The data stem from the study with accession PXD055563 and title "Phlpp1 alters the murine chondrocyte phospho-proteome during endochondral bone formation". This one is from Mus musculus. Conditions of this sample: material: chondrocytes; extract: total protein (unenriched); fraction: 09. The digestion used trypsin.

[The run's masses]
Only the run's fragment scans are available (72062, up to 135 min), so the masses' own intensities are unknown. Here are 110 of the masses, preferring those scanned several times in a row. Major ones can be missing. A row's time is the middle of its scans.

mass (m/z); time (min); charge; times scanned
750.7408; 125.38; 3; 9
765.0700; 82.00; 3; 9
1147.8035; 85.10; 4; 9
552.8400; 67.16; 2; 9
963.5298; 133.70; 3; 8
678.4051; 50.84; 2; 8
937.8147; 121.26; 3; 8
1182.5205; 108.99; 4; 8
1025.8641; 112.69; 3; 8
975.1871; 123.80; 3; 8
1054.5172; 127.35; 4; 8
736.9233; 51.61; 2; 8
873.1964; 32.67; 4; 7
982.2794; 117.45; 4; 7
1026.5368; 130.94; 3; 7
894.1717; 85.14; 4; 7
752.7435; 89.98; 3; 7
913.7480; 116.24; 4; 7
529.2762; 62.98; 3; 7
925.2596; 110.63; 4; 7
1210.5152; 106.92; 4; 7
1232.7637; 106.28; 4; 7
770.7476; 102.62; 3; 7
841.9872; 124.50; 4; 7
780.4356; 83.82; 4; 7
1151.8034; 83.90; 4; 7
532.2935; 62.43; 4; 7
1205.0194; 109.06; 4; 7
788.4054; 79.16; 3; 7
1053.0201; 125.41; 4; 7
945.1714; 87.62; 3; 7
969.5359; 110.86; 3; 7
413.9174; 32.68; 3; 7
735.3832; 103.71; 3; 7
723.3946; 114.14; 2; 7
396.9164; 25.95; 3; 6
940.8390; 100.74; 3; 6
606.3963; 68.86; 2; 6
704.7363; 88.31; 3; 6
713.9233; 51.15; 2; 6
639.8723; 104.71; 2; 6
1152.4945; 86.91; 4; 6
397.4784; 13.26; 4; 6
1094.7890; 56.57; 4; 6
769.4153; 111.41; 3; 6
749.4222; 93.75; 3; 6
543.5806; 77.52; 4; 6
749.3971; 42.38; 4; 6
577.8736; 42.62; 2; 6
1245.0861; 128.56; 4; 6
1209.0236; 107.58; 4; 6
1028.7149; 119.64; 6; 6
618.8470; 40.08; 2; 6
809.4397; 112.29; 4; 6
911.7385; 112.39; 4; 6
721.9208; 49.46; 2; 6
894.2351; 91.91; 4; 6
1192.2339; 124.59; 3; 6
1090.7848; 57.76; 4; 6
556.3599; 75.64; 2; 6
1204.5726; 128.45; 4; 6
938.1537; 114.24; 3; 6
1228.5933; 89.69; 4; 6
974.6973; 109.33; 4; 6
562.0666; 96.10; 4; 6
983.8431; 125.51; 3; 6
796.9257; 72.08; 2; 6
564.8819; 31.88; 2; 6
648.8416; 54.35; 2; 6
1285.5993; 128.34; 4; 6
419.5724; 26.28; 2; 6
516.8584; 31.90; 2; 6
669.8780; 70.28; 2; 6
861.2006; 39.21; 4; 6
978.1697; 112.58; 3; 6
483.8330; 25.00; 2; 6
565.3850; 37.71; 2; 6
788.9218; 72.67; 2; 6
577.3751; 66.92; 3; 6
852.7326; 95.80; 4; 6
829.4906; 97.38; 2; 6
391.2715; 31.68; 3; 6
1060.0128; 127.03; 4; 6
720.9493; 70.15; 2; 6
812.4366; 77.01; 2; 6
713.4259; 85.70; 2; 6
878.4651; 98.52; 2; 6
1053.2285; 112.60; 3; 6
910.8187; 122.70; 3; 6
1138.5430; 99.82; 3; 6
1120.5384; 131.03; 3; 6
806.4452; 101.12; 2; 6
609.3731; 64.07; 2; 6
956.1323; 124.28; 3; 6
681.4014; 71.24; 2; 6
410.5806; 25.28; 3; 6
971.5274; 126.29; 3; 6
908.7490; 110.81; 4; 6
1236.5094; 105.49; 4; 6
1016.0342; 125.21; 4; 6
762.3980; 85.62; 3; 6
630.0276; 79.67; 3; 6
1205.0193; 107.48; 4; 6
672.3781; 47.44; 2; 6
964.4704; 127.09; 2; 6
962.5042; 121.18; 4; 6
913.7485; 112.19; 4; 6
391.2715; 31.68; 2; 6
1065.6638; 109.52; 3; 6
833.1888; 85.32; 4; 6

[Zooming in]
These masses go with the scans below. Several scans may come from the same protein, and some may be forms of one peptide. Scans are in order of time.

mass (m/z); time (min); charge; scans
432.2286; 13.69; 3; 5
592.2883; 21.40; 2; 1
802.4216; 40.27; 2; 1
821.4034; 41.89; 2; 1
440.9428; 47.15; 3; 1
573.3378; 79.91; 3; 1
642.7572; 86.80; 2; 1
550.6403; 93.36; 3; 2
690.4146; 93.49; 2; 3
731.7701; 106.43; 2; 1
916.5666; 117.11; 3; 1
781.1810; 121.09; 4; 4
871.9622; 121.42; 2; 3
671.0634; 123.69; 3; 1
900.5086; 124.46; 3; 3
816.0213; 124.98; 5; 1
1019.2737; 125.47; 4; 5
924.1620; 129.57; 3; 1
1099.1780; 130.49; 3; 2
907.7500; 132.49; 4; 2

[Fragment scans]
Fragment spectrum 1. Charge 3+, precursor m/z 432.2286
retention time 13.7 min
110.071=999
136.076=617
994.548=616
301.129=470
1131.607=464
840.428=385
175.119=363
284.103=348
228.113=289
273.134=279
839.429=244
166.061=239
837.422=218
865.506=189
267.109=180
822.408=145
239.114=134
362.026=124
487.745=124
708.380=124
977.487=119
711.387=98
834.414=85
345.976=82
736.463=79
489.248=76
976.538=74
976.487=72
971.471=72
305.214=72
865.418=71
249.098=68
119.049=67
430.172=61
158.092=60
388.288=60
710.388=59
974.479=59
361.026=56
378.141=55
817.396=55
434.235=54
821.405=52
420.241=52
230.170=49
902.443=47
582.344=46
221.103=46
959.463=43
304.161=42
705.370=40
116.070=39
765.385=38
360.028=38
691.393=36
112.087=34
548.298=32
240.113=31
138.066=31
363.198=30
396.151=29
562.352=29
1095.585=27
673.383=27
Proposed sequence: YHEEK(tmtpro)ER (0.99)
Source protein: Splicing factor 3A subunit 3 (Sf3a3, Q9D554)
Identified fragments: H immonium at 110.071, R-17 immonium at 112.087, Y immonium at 136.076, y1-17 at 158.092, y1 at 175.119, internal HE-28 at 239.114, internal HE-18 at 249.098, internal HE at 267.109, a2 at 273.134, b2 at 301.129, y2 at 304.161, intact tag at 305.214, internal HEE-18 at 378.141, internal HEE at 396.151, b3 at 430.172, b5-17^2 at 487.745, internal EK(tmtpro) at 562.352, internal EEK(tmtpro)-18 at 673.383, internal EEK(tmtpro) at 691.393, y3 at 736.463, y4 at 865.506, y5-18 at 976.538, y5 at 994.548, y6 at 1131.607

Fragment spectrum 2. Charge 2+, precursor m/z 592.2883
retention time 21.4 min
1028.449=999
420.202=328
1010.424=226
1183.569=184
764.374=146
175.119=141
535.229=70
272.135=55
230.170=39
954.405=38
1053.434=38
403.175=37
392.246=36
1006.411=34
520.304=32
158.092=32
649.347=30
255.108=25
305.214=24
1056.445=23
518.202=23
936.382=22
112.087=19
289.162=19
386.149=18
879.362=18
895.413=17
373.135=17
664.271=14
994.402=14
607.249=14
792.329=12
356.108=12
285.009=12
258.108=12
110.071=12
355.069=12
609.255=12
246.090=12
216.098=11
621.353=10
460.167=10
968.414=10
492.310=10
Proposed sequence: (tmtpro)-SQEDMNR (0.99)
Source protein: Zinc finger protein ZPR1 (Zpr1, Q62384)
Identified fragments: R-17 immonium at 112.087, y1-17 at 158.092, y1 at 175.119, y2-17 at 272.135, y2 at 289.162, intact tag at 305.214, internal QED at 373.135, b1 at 392.246, y3-17 at 403.175, y3 at 420.202, a2 at 492.310, y4-17 at 518.202, b2 at 520.304, y4 at 535.229, a3 at 621.353, b3 at 649.347, y5 at 664.271, b4 at 764.374, y6 at 792.329, b5 at 895.413, p at 1183.569

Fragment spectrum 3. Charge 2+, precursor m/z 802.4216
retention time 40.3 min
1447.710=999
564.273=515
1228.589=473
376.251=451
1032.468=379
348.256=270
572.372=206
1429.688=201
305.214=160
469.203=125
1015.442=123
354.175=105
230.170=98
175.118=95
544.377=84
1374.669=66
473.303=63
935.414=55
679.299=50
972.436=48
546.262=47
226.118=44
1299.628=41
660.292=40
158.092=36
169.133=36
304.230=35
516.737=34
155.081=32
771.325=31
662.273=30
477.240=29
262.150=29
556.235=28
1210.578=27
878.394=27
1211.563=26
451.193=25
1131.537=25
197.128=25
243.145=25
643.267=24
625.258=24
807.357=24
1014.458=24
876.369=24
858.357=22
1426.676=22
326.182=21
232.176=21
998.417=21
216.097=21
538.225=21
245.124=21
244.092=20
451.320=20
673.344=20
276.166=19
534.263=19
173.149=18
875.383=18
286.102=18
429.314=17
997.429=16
Proposed sequence: (tmtpro)-APVPGAQN(deam)SSQSR (0.99)
Source protein: Stomatin-like protein 2, mitochondrial (Stoml2, Q99JB2)
Identified fragments: internal PG at 155.081, y1-17 at 158.092, internal PV-28 at 169.133, y1 at 175.118, internal PV at 197.128, internal SQ at 216.097, internal PGA at 226.118, internal QN(deam) at 244.092, y2-17 at 245.124, y2 at 262.150, intact tag at 305.214, a1 at 348.256, internal PGAQ at 354.175, b1 at 376.251, internal PGAQN(deam) at 469.203, b2 at 473.303, y4 at 477.240, y10^2 at 516.737, a3 at 544.377, y5-18 at 546.262, internal PGAQN(deam)S at 556.235, y5 at 564.273, b3 at 572.372, y6-17 at 662.273, y6 at 679.299, y7 at 807.357, y8 at 878.394, y9 at 935.414, y10-18 at 1014.458, y10-17 at 1015.442, y10 at 1032.468, y11 at 1131.537, y12-18 at 1210.578, y12-17 at 1211.563, y12 at 1228.589

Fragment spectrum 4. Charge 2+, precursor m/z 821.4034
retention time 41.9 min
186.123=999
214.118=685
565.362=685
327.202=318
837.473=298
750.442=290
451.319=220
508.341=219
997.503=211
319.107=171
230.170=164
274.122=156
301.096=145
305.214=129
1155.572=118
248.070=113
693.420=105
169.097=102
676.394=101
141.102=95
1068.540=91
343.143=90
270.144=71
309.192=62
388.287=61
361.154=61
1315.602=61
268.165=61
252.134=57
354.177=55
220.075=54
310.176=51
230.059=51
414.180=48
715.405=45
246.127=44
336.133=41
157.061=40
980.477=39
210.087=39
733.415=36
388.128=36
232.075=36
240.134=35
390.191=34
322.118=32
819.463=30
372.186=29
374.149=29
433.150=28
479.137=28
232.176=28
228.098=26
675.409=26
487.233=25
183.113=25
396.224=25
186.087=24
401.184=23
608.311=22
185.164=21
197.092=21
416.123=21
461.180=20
Proposed sequence: NVLC(cam)SAC(cam)SGQGGK(tmtpro) (0.99)
Source protein: DnaJ homolog subfamily A member 2 (Dnaja2, Q9QYJ0)
Identified fragments: internal GQ at 186.087, a2 at 186.123, b2-17 at 197.092, b2 at 214.118, internal C(cam)S-28 at 220.075, internal C(cam)S-18 at 230.059, internal AC(cam) at 232.075, internal LC(cam)-28 at 246.127, internal C(cam)S at 248.070, internal LC(cam) at 274.122, internal C(cam)SA-18 at 301.096, intact tag at 305.214, b3-18 at 309.192, b3-17 at 310.176, internal C(cam)SA at 319.107, b3 at 327.202, internal LC(cam)S-18 at 343.143, internal LC(cam)S at 361.154, internal C(cam)SGQ at 433.150, y1 at 451.319, internal C(cam)SAC(cam) at 479.137, b4 at 487.233, y2 at 508.341, y3 at 565.362, y4-18 at 675.409, y4-17 at 676.394, y4 at 693.420, y5-17 at 733.415, y5 at 750.442, y6-18 at 819.463, y6 at 837.473, y7-17 at 980.477, y7 at 997.503, y8 at 1068.540, y9 at 1155.572, y10 at 1315.602

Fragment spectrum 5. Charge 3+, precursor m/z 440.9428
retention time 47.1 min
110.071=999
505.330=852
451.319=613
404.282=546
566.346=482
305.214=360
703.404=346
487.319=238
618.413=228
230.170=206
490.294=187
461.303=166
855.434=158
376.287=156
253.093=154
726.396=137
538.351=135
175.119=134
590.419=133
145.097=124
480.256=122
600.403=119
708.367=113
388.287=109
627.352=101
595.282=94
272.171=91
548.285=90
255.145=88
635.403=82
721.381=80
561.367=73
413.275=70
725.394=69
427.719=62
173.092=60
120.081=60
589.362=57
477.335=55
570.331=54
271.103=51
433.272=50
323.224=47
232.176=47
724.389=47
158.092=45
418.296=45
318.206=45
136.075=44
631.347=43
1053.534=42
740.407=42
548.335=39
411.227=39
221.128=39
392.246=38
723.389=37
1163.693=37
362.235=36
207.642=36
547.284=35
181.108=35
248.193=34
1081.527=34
Proposed sequence: (tmtpro)-GAGVPPSK(tmtpro) (0.90)
Source protein: Cullin-1 (Cul1, Q9WTX6)
Identified fragments: intact tag at 305.214, y3^2 at 318.206, b1 at 362.235, b2 at 433.272, y1 at 451.319, b3 at 490.294, y2 at 538.351, a4 at 561.367, b4 at 589.362, y3 at 635.403

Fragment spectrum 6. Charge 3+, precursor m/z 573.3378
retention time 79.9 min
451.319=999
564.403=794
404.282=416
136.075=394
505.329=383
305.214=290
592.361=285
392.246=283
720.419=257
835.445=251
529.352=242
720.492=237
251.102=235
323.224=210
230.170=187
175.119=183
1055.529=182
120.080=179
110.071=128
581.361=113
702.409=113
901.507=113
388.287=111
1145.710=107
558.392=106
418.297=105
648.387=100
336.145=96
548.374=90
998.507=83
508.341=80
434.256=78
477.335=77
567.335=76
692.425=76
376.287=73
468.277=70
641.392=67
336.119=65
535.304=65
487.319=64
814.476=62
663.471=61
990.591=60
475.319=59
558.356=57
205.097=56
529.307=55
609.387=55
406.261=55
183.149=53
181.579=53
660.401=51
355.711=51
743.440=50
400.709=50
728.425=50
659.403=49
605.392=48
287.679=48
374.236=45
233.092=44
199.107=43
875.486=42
Proposed sequence: (tmtpro)-SLSQN(deam)YGVLK(tmtpro) (0.99)
Source protein: Peroxiredoxin-2 (Prdx2, Q61171)
Identified fragments: Y immonium at 136.075, intact tag at 305.214, internal N(deam)YG at 336.119, b1 at 392.246, y1 at 451.319, a2 at 477.335, b2-18 at 487.319, b2 at 505.329, y2 at 564.403, p-18^3 at 567.335, b3 at 592.361, y3 at 663.471, a4 at 692.425, b4-18 at 702.409, b4 at 720.419, y4 at 720.492, b5 at 835.445, b6 at 998.507, b7 at 1055.529

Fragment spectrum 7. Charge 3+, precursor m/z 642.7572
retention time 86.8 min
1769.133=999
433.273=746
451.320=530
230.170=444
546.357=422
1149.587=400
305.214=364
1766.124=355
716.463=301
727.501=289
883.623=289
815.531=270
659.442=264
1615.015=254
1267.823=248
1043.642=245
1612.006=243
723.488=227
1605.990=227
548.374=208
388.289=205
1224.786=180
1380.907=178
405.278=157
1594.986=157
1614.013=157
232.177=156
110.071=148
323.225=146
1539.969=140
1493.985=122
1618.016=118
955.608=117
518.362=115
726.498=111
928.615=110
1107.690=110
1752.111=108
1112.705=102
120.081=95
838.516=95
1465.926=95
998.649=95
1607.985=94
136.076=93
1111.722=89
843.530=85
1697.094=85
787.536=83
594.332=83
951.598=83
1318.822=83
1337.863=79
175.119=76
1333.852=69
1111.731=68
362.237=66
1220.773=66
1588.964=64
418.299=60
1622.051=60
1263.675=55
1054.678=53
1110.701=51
Proposed sequence: (tmtpro)-QILGVIDK(tmtpro)K(tmtpro) (0.99)
Source protein: Caprin-1 (Caprin1, Q60865)
Identified fragments: intact tag at 305.214, a1 at 405.278, b1 at 433.273, y1 at 451.320, a2 at 518.362, b2 at 546.357, b3 at 659.442, b4 at 716.463, a5 at 787.536, b5 at 815.531, y2 at 883.623, b6 at 928.615, y3 at 998.649, b7 at 1043.642, y4 at 1111.731, y6 at 1267.823, y7 at 1380.907, y8 at 1493.985

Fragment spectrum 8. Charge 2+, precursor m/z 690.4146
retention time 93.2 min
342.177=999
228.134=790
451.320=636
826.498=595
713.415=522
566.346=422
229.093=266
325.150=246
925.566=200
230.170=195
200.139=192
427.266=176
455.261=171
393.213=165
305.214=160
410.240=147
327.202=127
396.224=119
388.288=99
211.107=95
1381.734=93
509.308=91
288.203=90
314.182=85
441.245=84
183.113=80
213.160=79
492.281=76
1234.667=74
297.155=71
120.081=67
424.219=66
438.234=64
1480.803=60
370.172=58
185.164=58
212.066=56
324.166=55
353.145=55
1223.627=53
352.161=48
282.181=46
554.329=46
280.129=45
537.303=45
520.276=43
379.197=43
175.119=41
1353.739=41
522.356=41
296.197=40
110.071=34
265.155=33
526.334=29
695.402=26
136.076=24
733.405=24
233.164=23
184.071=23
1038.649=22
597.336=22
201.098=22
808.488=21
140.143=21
Proposed sequence: LNNLVLFDK(tmtpro) (0.99)
Source protein: Small ribosomal subunit protein eS25 (Rps25, P62852)
Identified fragments: F immonium at 120.081, internal LV-28 at 185.164, a2 at 200.139, internal NN-28 at 201.098, b2-17 at 211.107, internal LV at 213.160, b2 at 228.134, internal NN at 229.093, intact tag at 305.214, a3 at 314.182, b3-18 at 324.166, b3-17 at 325.150, internal NLV at 327.202, b3 at 342.177, a4 at 427.266, b4-17 at 438.234, internal NNLV at 441.245, y1 at 451.320, b4 at 455.261, a5 at 526.334, b5-17 at 537.303, b5 at 554.329, y2 at 566.346, y3-18 at 695.402, y3 at 713.415, y4-18 at 808.488, y4 at 826.498, y5 at 925.566, y6 at 1038.649

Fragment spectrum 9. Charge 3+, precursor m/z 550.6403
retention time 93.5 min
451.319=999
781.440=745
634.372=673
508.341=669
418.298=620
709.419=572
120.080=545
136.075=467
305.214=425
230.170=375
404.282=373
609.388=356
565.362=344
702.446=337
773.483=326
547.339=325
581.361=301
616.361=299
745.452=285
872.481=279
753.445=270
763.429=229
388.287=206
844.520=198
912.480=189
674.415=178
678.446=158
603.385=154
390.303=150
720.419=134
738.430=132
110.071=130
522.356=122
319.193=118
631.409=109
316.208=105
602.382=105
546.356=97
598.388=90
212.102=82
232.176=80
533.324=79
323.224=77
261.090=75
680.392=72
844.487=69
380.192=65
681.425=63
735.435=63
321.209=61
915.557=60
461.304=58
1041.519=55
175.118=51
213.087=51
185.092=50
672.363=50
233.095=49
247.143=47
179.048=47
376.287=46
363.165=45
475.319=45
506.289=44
Proposed sequence: (tmtpro)-LESFMETGK(tmtpro) (0.99)
Source protein: Interferon-inducible double-stranded RNA-dependent protein kinase activator A (Prkra, Q9WTX2)
Identified fragments: F immonium at 120.080, internal ME-28 at 233.095, internal ME at 261.090, intact tag at 305.214, a1 at 390.303, b1 at 418.298, y1 at 451.319, y2 at 508.341, b2 at 547.339, y3 at 609.388, b3-18 at 616.361, b3 at 634.372, y4-18 at 720.419, y4 at 738.430, a4 at 753.445, b4-18 at 763.429, b4 at 781.440, b5 at 912.480, b6 at 1041.519

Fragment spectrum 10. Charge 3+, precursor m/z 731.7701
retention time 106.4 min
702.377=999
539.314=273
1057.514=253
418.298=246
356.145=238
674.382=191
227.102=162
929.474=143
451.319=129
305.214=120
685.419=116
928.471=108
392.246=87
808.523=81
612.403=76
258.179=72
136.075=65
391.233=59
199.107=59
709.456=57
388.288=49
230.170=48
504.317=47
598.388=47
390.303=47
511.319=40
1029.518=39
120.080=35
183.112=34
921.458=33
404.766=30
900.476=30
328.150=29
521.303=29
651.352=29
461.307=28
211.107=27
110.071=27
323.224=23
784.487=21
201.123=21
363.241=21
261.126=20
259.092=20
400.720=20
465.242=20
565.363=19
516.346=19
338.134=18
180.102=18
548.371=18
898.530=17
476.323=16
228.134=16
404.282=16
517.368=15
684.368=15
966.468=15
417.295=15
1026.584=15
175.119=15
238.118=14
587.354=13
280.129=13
Proposed sequence: (tmtpro)-IPPPVIM(ox)VQNVSFK(tmtpro) (0.99)
Source protein: ATP-binding cassette sub-family F member 2 (Abcf2, Q99LE6)
Identified fragments: F immonium at 120.080, intact tag at 305.214, a1 at 390.303, b1 at 418.298, y1 at 451.319, y2 at 598.388, b3 at 612.403, y3 at 685.419, b4 at 709.456, y4 at 784.487, b5 at 808.523, y5 at 898.530, y6 at 1026.584

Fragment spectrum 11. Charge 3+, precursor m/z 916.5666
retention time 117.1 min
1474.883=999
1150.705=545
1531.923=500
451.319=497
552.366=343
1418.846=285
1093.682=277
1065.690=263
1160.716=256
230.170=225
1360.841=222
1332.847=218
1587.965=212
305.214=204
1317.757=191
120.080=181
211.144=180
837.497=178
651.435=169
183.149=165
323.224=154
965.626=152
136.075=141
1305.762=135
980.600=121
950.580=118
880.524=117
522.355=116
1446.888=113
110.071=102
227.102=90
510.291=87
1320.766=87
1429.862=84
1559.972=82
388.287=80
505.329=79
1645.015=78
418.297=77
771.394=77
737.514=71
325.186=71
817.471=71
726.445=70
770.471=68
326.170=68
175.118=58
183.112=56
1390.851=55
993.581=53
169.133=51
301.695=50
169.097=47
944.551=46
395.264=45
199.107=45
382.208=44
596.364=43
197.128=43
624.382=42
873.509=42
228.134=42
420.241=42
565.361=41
Proposed sequence: (tmtpro)-K(tmtpro)EGGLGPLNIPLLADVTK(tmtpro) (0.99)
Source protein: Peroxiredoxin-2 (Prdx2, Q61171)
Identified fragments: internal PL-28 at 183.149, internal PL at 211.144, internal LN at 228.134, intact tag at 305.214, internal PLN at 325.186, internal GPLN at 382.208, internal PLLA at 395.264, y1 at 451.319, internal PLLAD at 510.291, y2 at 552.366, b7^2 at 624.382, y3 at 651.435, b1 at 737.514, y5 at 837.497, y6 at 950.580, b4 at 980.600, a5 at 1065.690, b5 at 1093.682, b6 at 1150.705, y8 at 1160.716, a8 at 1332.847, b8 at 1360.841, a9 at 1446.888, b9 at 1474.883, a10 at 1559.972, b10 at 1587.965

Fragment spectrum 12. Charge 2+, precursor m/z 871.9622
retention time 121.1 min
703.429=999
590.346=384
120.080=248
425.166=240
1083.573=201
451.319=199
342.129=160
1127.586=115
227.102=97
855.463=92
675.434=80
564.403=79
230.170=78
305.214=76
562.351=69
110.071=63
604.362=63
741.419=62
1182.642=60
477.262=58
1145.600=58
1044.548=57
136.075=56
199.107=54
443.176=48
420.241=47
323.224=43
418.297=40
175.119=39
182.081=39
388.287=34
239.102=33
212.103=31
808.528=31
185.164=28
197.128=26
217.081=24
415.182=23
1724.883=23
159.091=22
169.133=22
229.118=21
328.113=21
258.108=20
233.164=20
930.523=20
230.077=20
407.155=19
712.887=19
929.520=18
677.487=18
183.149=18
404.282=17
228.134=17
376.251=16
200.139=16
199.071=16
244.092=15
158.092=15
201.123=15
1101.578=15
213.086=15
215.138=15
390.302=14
Proposed sequence: unassigned

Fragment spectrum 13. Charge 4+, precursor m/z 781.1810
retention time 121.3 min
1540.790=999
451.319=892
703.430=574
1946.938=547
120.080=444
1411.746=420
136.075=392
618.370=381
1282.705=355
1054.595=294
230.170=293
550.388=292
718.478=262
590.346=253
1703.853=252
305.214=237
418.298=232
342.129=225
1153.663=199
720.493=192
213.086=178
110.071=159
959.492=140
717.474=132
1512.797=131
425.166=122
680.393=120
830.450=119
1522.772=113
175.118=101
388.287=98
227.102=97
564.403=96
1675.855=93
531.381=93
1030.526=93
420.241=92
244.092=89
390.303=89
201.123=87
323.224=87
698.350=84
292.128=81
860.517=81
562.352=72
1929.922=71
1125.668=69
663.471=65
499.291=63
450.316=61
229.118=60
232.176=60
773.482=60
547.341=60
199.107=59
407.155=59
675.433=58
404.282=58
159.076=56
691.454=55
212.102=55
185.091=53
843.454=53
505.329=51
Proposed sequence: (tmtpro)-ILQNSHGVEEEYQDLASALGLVK(tmtpro) (0.99)
Source protein: Rho guanine nucleotide exchange factor 2 (Arhgef2, Q60875)
Identified fragments: H immonium at 110.071, Y immonium at 136.075, internal AS at 159.076, internal VE-28 at 201.123, internal VE at 229.118, internal QD at 244.092, internal YQ at 292.128, intact tag at 305.214, a1 at 390.303, internal YQD at 407.155, b1 at 418.298, y1 at 451.319, b6^2 at 499.291, b2 at 531.381, y2 at 550.388, y3 at 663.471, y4 at 720.493, b4 at 773.482, b5 at 860.517, b7 at 1054.595, a8 at 1125.668, b8 at 1153.663, b9 at 1282.705, b10 at 1411.746, a11 at 1512.797, b11-18 at 1522.772, b11 at 1540.790, a12 at 1675.855, b12 at 1703.853, b14-17 at 1929.922, b14 at 1946.938

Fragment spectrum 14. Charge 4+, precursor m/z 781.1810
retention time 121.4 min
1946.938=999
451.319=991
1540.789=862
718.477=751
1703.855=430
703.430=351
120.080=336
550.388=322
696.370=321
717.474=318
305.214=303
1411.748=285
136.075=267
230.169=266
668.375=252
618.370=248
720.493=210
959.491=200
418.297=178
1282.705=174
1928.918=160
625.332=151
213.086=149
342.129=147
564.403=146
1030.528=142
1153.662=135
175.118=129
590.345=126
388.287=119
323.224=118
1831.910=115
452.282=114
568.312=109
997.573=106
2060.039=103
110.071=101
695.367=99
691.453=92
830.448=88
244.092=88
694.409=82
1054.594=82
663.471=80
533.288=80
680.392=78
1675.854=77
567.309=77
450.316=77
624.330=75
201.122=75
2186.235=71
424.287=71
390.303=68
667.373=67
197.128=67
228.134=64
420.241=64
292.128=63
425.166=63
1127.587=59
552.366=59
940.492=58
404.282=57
The same precursor as scan 13 and at about the same time. Recurring here: scan 13's b10, b11, b12, b14, y1, y2, y3 and y4.
Proposed sequence: (tmtpro)-ILQNSHGVEEEYQDLASALGLVK(tmtpro) (0.99)
Source protein: Rho guanine nucleotide exchange factor 2 (Arhgef2, Q60875)
Identified fragments: H immonium at 110.071, Y immonium at 136.075, internal QD at 244.092, internal YQ at 292.128, intact tag at 305.214, a1 at 390.303, b1 at 418.297, y1 at 451.319, y2 at 550.388, y3 at 663.471, y4 at 720.493, b6 at 997.573, b7 at 1054.594, b8 at 1153.662, b9 at 1282.705, b10 at 1411.748, b11 at 1540.789, a12 at 1675.854, b12 at 1703.855, b13 at 1831.910, b14-18 at 1928.918, b14 at 1946.938, b15 at 2060.039

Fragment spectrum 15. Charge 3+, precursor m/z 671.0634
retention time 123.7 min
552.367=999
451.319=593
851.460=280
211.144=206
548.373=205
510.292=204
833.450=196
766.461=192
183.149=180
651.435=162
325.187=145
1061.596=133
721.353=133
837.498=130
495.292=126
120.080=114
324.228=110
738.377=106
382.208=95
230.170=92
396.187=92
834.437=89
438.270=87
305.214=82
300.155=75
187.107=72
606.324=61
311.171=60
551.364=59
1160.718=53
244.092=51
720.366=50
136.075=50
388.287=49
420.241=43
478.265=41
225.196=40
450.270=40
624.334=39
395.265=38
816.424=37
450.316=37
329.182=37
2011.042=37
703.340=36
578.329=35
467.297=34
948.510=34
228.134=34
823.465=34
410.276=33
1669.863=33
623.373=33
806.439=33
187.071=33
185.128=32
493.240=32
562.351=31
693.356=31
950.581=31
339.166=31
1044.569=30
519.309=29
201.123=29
Compared with scan 11, this peptide measures about 736.51 Da lighter. Shared peaks include that scan's y1, y2, y3, y5, y6 and y8. Shifted by that mass: scan 11's b4 to 244.092 (b3 here), b8 to 624.334 (b7 here), b9 to 738.377 (b8 here), b10 to 851.460 (b9 here).
Proposed sequence: EGGLGPLNIPLLADVTK(tmtpro) (0.99)
Source protein: Peroxiredoxin-2 (Prdx2, Q61171)
Identified fragments: internal PL-28 at 183.149, internal LA at 185.128, b2 at 187.071, internal VT at 201.123, internal PL at 211.144, internal LN at 228.134, b3 at 244.092, internal LAD at 300.155, intact tag at 305.214, internal IPL at 324.228, internal PLN at 325.187, b4-18 at 339.166, internal GPLN at 382.208, internal PLLA at 395.265, b5-18 at 396.187, internal PLNI at 438.270, y1 at 451.319, b6-18 at 493.240, internal PLLAD at 510.292, y2 at 552.367, b7-18 at 606.324, b7 at 624.334, y3 at 651.435, b8-18 at 720.366, b8-17 at 721.353, b8 at 738.377, y4 at 766.461, a9 at 823.465, b9-18 at 833.450, b9-17 at 834.437, y5 at 837.498, b9 at 851.460, b10 at 948.510, y6 at 950.581, b11-17 at 1044.569, b11 at 1061.596, y8 at 1160.718

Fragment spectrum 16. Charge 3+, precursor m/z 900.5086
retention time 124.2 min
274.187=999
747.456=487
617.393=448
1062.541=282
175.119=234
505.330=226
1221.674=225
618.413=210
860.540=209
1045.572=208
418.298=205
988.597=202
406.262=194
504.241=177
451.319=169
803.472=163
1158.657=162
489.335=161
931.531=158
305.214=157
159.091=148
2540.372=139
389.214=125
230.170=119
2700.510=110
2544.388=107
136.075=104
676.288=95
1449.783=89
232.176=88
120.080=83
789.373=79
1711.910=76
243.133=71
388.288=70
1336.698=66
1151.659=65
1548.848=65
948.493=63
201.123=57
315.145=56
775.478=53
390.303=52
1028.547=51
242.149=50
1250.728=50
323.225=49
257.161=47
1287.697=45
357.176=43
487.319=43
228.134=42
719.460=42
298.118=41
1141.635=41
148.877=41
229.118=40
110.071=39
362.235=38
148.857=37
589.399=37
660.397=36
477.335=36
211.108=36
Proposed sequence: (tmtpro)-TVLELQYVLDK(tmtpro)LGDDDVR (0.99)
Source protein: Caprin-1 (Caprin1, Q60865)
Identified fragments: Y immonium at 136.075, y1 at 175.119, internal LD-28 at 201.123, internal LD at 229.118, internal LQ at 242.149, internal LE at 243.133, y2-17 at 257.161, y2 at 274.187, intact tag at 305.214, y3 at 389.214, b1 at 406.262, a2 at 477.335, b2-18 at 487.319, y4 at 504.241, b2 at 505.330, b3 at 618.413, y6 at 676.288, a4 at 719.460, b4 at 747.456, y7 at 789.373, b5 at 860.540, b6 at 988.597, b7 at 1151.659, y8 at 1221.674, b8 at 1250.728, y9 at 1336.698, y10 at 1449.783, y11 at 1548.848, y12 at 1711.910

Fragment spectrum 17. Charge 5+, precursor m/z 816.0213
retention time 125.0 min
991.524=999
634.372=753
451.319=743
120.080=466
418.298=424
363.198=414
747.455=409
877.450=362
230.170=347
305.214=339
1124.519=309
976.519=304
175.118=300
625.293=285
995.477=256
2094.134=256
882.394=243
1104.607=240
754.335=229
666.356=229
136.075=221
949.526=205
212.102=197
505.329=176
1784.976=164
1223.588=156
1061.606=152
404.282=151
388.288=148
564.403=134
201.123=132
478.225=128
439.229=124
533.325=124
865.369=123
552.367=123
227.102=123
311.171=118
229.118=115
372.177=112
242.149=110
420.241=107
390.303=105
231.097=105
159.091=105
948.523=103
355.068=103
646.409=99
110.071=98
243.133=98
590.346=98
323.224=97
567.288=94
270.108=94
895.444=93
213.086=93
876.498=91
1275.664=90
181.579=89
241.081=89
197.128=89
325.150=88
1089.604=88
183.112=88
Proposed sequence: (tmtpro)-LSELEDLLPSRPEVPNVIGETEEVELQEFDSTR via the M+2 peak (0.98)
Source protein: DnaJ homolog subfamily A member 2 (Dnaja2, Q9QYJ0)
Identified fragments: F immonium at 120.080, y1 at 175.118, internal VP at 197.128, internal DL-28 at 201.123, internal PN at 212.102, internal ET-18 at 213.086, internal PE at 227.102, internal DL at 229.118, internal ET at 231.097, internal LQ at 242.149, internal EL at 243.133, intact tag at 305.214, internal VPN at 311.171, y3 at 363.198, internal ELE at 372.177, a1 at 390.303, b1 at 418.298, y4 at 478.225, b2 at 505.329, internal PSRPE at 567.288, y5 at 625.293, b3 at 634.372, internal PSRPEV at 666.356, b4 at 747.455, y6 at 754.335, y7-17 at 865.369, b5 at 876.498, y7 at 882.394, b6 at 991.524, y8 at 995.477, b7 at 1104.607, y9 at 1124.519, y10 at 1223.588, b16 at 2094.134

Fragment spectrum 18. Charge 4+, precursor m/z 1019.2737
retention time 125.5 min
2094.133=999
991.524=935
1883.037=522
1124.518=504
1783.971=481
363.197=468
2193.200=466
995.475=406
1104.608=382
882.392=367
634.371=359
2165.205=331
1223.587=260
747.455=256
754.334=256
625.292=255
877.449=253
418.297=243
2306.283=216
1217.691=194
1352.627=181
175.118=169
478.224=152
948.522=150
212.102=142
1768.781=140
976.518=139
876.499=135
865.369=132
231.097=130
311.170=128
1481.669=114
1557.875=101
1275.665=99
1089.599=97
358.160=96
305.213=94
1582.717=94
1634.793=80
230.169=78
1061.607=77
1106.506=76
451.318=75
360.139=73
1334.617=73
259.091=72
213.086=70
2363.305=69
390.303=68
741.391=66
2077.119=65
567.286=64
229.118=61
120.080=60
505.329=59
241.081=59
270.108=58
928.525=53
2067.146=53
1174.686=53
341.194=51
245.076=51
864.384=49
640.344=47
Proposed sequence: (tmtpro)-LSELEDLLPSRPEVPNVIGETEEVELQEFDSTR (0.99)
Source protein: DnaJ homolog subfamily A member 2 (Dnaja2, Q9QYJ0)
Identified fragments: F immonium at 120.080, y1 at 175.118, internal PN at 212.102, internal ET-18 at 213.086, internal DL at 229.118, internal ET at 231.097, internal EE-18 at 241.081, internal ED at 245.076, internal EE at 259.091, intact tag at 305.213, internal VPN at 311.170, internal PSR at 341.194, internal LED at 358.160, internal ETE at 360.139, y3 at 363.197, a1 at 390.303, b1 at 418.297, y4 at 478.224, b2 at 505.329, internal PSRPE at 567.286, y5 at 625.292, b3 at 634.371, b4 at 747.455, y6 at 754.334, y7-18 at 864.384, y7-17 at 865.369, b5 at 876.499, y7 at 882.392, b6 at 991.524, y8 at 995.475, b7 at 1104.608, y9-18 at 1106.506, y9 at 1124.518, b8 at 1217.691, y10 at 1223.587, y11-18 at 1334.617, y11 at 1352.627, y12 at 1481.669, b11 at 1557.875, y13 at 1582.717, y15 at 1768.781, b13 at 1783.971, b14 at 1883.037, b16-17 at 2077.119, b16 at 2094.133, a17 at 2165.205, b17 at 2193.200, b18 at 2306.283, b19 at 2363.305

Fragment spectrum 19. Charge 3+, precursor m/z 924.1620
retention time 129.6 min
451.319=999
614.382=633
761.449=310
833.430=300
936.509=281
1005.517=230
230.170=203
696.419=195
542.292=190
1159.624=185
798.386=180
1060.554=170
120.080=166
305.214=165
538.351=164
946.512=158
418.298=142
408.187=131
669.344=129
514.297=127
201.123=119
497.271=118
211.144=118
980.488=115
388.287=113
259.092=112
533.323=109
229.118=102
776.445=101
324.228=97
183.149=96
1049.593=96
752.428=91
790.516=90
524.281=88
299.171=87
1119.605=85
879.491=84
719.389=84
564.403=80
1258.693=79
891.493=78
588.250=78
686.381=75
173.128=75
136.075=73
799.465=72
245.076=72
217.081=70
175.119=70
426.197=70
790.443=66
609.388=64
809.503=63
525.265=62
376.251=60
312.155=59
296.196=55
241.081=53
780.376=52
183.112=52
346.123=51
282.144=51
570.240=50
Proposed sequence: QGLSGVPILSEEELSLLDEFYK(tmtpro) (0.90)
Source protein: Caprin-1 (Caprin1, Q60865)
Identified fragments: F immonium at 120.080, Y immonium at 136.075, b3-17 at 282.144, b3 at 299.171, intact tag at 305.214, internal PIL at 324.228, internal SEE at 346.123, b5-17 at 426.197, y1 at 451.319, a6 at 514.297, b6-18 at 524.281, b6-17 at 525.265, b6 at 542.292, y2 at 614.382, internal PILSEE at 669.344, b8 at 752.428, y3 at 761.449, y5 at 1005.517

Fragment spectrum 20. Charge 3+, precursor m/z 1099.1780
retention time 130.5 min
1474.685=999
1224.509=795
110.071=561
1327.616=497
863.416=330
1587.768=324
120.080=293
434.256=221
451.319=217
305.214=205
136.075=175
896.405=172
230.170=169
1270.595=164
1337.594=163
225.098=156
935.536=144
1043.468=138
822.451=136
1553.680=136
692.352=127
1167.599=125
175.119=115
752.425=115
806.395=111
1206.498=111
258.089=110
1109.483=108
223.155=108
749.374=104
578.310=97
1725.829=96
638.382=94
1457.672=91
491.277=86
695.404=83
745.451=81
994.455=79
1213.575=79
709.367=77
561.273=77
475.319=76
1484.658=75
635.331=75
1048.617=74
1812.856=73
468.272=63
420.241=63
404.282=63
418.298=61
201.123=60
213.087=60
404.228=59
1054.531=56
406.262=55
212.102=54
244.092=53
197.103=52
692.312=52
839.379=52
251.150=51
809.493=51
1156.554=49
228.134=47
Proposed sequence: (tmtpro)-EGSGGGGGMDDIFSHIFGGGLFGFMGNQSR (0.99)
Source protein: DnaJ homolog subfamily A member 2 (Dnaja2, Q9QYJ0)
Identified fragments: H immonium at 110.071, F immonium at 120.080, y1 at 175.119, internal SH-28 at 197.103, internal HI-28 at 223.155, internal SH at 225.098, internal GGL at 228.134, internal HI at 251.150, intact tag at 305.214, a1 at 406.262, b1 at 434.256, b2 at 491.277, y5 at 561.273, b3 at 578.310, b4 at 635.331, y6 at 692.312, b5 at 692.352, b6 at 749.374, b7 at 806.395, y7 at 839.379, b8 at 863.416, y8 at 896.405, b9 at 994.455, y9 at 1043.468, b10 at 1109.483, y10 at 1156.554, b11-18 at 1206.498, y11 at 1213.575, b11 at 1224.509, y12 at 1270.595, y13 at 1327.616, b12 at 1337.594, y14-17 at 1457.672, y14 at 1474.685, b13 at 1484.658, b14-18 at 1553.680, y15 at 1587.768

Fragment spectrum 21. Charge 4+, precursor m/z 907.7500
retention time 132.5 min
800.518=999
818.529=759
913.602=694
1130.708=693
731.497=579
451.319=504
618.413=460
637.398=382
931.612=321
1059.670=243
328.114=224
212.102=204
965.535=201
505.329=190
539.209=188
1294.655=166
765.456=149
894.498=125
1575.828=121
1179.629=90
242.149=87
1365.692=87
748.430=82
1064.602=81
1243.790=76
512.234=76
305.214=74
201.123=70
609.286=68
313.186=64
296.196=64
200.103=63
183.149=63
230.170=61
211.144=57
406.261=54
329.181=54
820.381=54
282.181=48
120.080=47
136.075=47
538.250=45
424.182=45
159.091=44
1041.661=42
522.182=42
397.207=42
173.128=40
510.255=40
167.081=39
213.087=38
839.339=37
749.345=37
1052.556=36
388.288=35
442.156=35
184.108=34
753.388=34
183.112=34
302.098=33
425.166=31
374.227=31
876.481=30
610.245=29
Proposed sequence: (tmtpro)-TVLLSIQALLSAPNPDDPLAN(deam)DVAEQWK(tmtpro) (0.99)
Source protein: Ubiquitin-conjugating enzyme E2 N (Ube2n, P61089)
Identified fragments: W immonium at 159.091, internal LS-28 at 173.128, internal LS-18 at 183.112, internal PL-28 at 183.149, internal PN-28 at 184.108, internal QA at 200.103, internal LS at 201.123, internal PL at 211.144, internal PN at 212.102, internal PD at 213.087, internal IQ at 242.149, internal PLA at 282.181, internal AN(deam)D at 302.098, intact tag at 305.214, internal IQA at 313.186, internal PDD at 328.114, internal SIQ at 329.181, internal DPLA at 397.207, b1 at 406.261, internal PNPD at 424.182, internal PDDP at 425.166, internal NPDD at 442.156, y1 at 451.319, b2 at 505.329, internal PLAN(deam)D at 512.234, internal PDDPL at 538.250, internal PNPDD at 539.209, internal PDDPLA at 609.286, b3 at 618.413, y2 at 637.398, b4 at 731.497, y3-17 at 748.430, y3 at 765.456, b5-18 at 800.518, b5 at 818.529, y4-18 at 876.481, y4 at 894.498, b6-18 at 913.602, b6 at 931.612, y5 at 965.535, b7-18 at 1041.661, b7 at 1059.670, y6 at 1064.602, b8 at 1130.708, y7 at 1179.629, b9 at 1243.790, y8 at 1294.655, y9 at 1365.692, y11 at 1575.828

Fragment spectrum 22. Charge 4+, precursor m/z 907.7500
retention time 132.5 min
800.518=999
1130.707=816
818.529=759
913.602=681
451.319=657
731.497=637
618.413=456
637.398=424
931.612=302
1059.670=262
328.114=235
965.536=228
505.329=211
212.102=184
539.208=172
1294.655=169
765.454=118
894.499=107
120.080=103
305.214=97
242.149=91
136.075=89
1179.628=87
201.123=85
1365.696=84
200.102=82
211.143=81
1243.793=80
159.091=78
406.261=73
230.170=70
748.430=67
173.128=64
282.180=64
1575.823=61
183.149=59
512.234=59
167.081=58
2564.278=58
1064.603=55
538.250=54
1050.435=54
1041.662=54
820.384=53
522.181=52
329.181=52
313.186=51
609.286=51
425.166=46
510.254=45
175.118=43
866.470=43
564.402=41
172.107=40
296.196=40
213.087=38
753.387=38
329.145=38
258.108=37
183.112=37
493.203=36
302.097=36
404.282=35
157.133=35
The same precursor as scan 21 and at about the same time. Shared peaks include that scan's y3, y4, y5, y6, y7, y8, y9 and y11.
Proposed sequence: (tmtpro)-TVLLSIQALLSAPNPDDPLAN(deam)DVAEQWK(tmtpro) (0.99)
Source protein: Ubiquitin-conjugating enzyme E2 N (Ube2n, P61089)
Identified fragments: W immonium at 159.091, internal QA-28 at 172.107, internal LS-28 at 173.128, internal LS-18 at 183.112, internal PL-28 at 183.149, internal QA at 200.102, internal LS at 201.123, internal PL at 211.143, internal PN at 212.102, internal PD at 213.087, internal IQ at 242.149, internal EQ at 258.108, internal PLA at 282.180, internal AN(deam)D at 302.097, intact tag at 305.214, internal IQA at 313.186, internal PDD at 328.114, internal AEQ at 329.145, internal SIQ at 329.181, b1 at 406.261, internal PDDP at 425.166, y1 at 451.319, b2 at 505.329, internal PLAN(deam)D at 512.234, internal PDDPL at 538.250, internal PNPDD at 539.208, internal PDDPLA at 609.286, b3 at 618.413, y2 at 637.398, b4 at 731.497, y3-17 at 748.430, y3 at 765.454, b5-18 at 800.518, b5 at 818.529, y4 at 894.499, b6-18 at 913.602, b6 at 931.612, y5 at 965.536, b7-18 at 1041.662, b7 at 1059.670, y6 at 1064.603, b8 at 1130.707, y7 at 1179.628, b9 at 1243.793, y8 at 1294.655, y9 at 1365.696, y11 at 1575.823

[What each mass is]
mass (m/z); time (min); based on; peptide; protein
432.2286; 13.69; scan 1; YHEEK(tmtpro)ER; Sf3a3
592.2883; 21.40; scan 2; (tmtpro)-SQEDMNR; Zpr1
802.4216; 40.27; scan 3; (tmtpro)-APVPGAQN(deam)SSQSR; Stoml2
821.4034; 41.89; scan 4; NVLC(cam)SAC(cam)SGQGGK(tmtpro); Dnaja2
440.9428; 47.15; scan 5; (tmtpro)-GAGVPPSK(tmtpro); Cul1
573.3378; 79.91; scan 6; (tmtpro)-SLSQN(deam)YGVLK(tmtpro); Prdx2
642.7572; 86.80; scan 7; (tmtpro)-QILGVIDK(tmtpro)K(tmtpro); Caprin1
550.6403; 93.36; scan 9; (tmtpro)-LESFMETGK(tmtpro); Prkra
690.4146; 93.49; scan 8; LNNLVLFDK(tmtpro); Rps25
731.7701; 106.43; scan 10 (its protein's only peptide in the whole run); (tmtpro)-IPPPVIM(ox)VQNVSFK(tmtpro); Abcf2 (rests on one peptide)
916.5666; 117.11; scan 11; (tmtpro)-K(tmtpro)EGGLGPLNIPLLADVTK(tmtpro); Prdx2
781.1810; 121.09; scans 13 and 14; (tmtpro)-ILQNSHGVEEEYQDLASALGLVK(tmtpro); Arhgef2
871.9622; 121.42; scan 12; no label; -
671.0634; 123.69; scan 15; EGGLGPLNIPLLADVTK(tmtpro); Prdx2
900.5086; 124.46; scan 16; (tmtpro)-TVLELQYVLDK(tmtpro)LGDDDVR; Caprin1
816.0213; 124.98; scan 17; (tmtpro)-LSELEDLLPSRPEVPNVIGETEEVELQEFDSTR via the M+2 peak; Dnaja2
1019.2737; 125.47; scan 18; (tmtpro)-LSELEDLLPSRPEVPNVIGETEEVELQEFDSTR; Dnaja2
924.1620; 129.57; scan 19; QGLSGVPILSEEELSLLDEFYK(tmtpro); Caprin1
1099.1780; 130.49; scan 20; (tmtpro)-EGSGGGGGMDDIFSHIFGGGLFGFMGNQSR; Dnaja2
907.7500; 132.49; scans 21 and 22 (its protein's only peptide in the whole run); (tmtpro)-TVLLSIQALLSAPNPDDPLAN(deam)DVAEQWK(tmtpro); Ube2n (rests on one peptide)

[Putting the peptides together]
- Scans 4, 17, 18 and 20: 3 peptides of DnaJ homolog subfamily A member 2 (Dnaja2, Q9QYJ0). These scans cover residues 76-105, 140-152 and 348-380 of its 412 residues.
- Scans 6, 11 and 15: 3 peptides of Peroxiredoxin-2 (Prdx2, Q61171). These scans cover residues 92-119 of its 198 residues.
- Scans 7, 16 and 19: 3 peptides of Caprin-1 (Caprin1, Q60865). These scans cover residues 54-62, 146-163 and 168-189 of its 707 residues.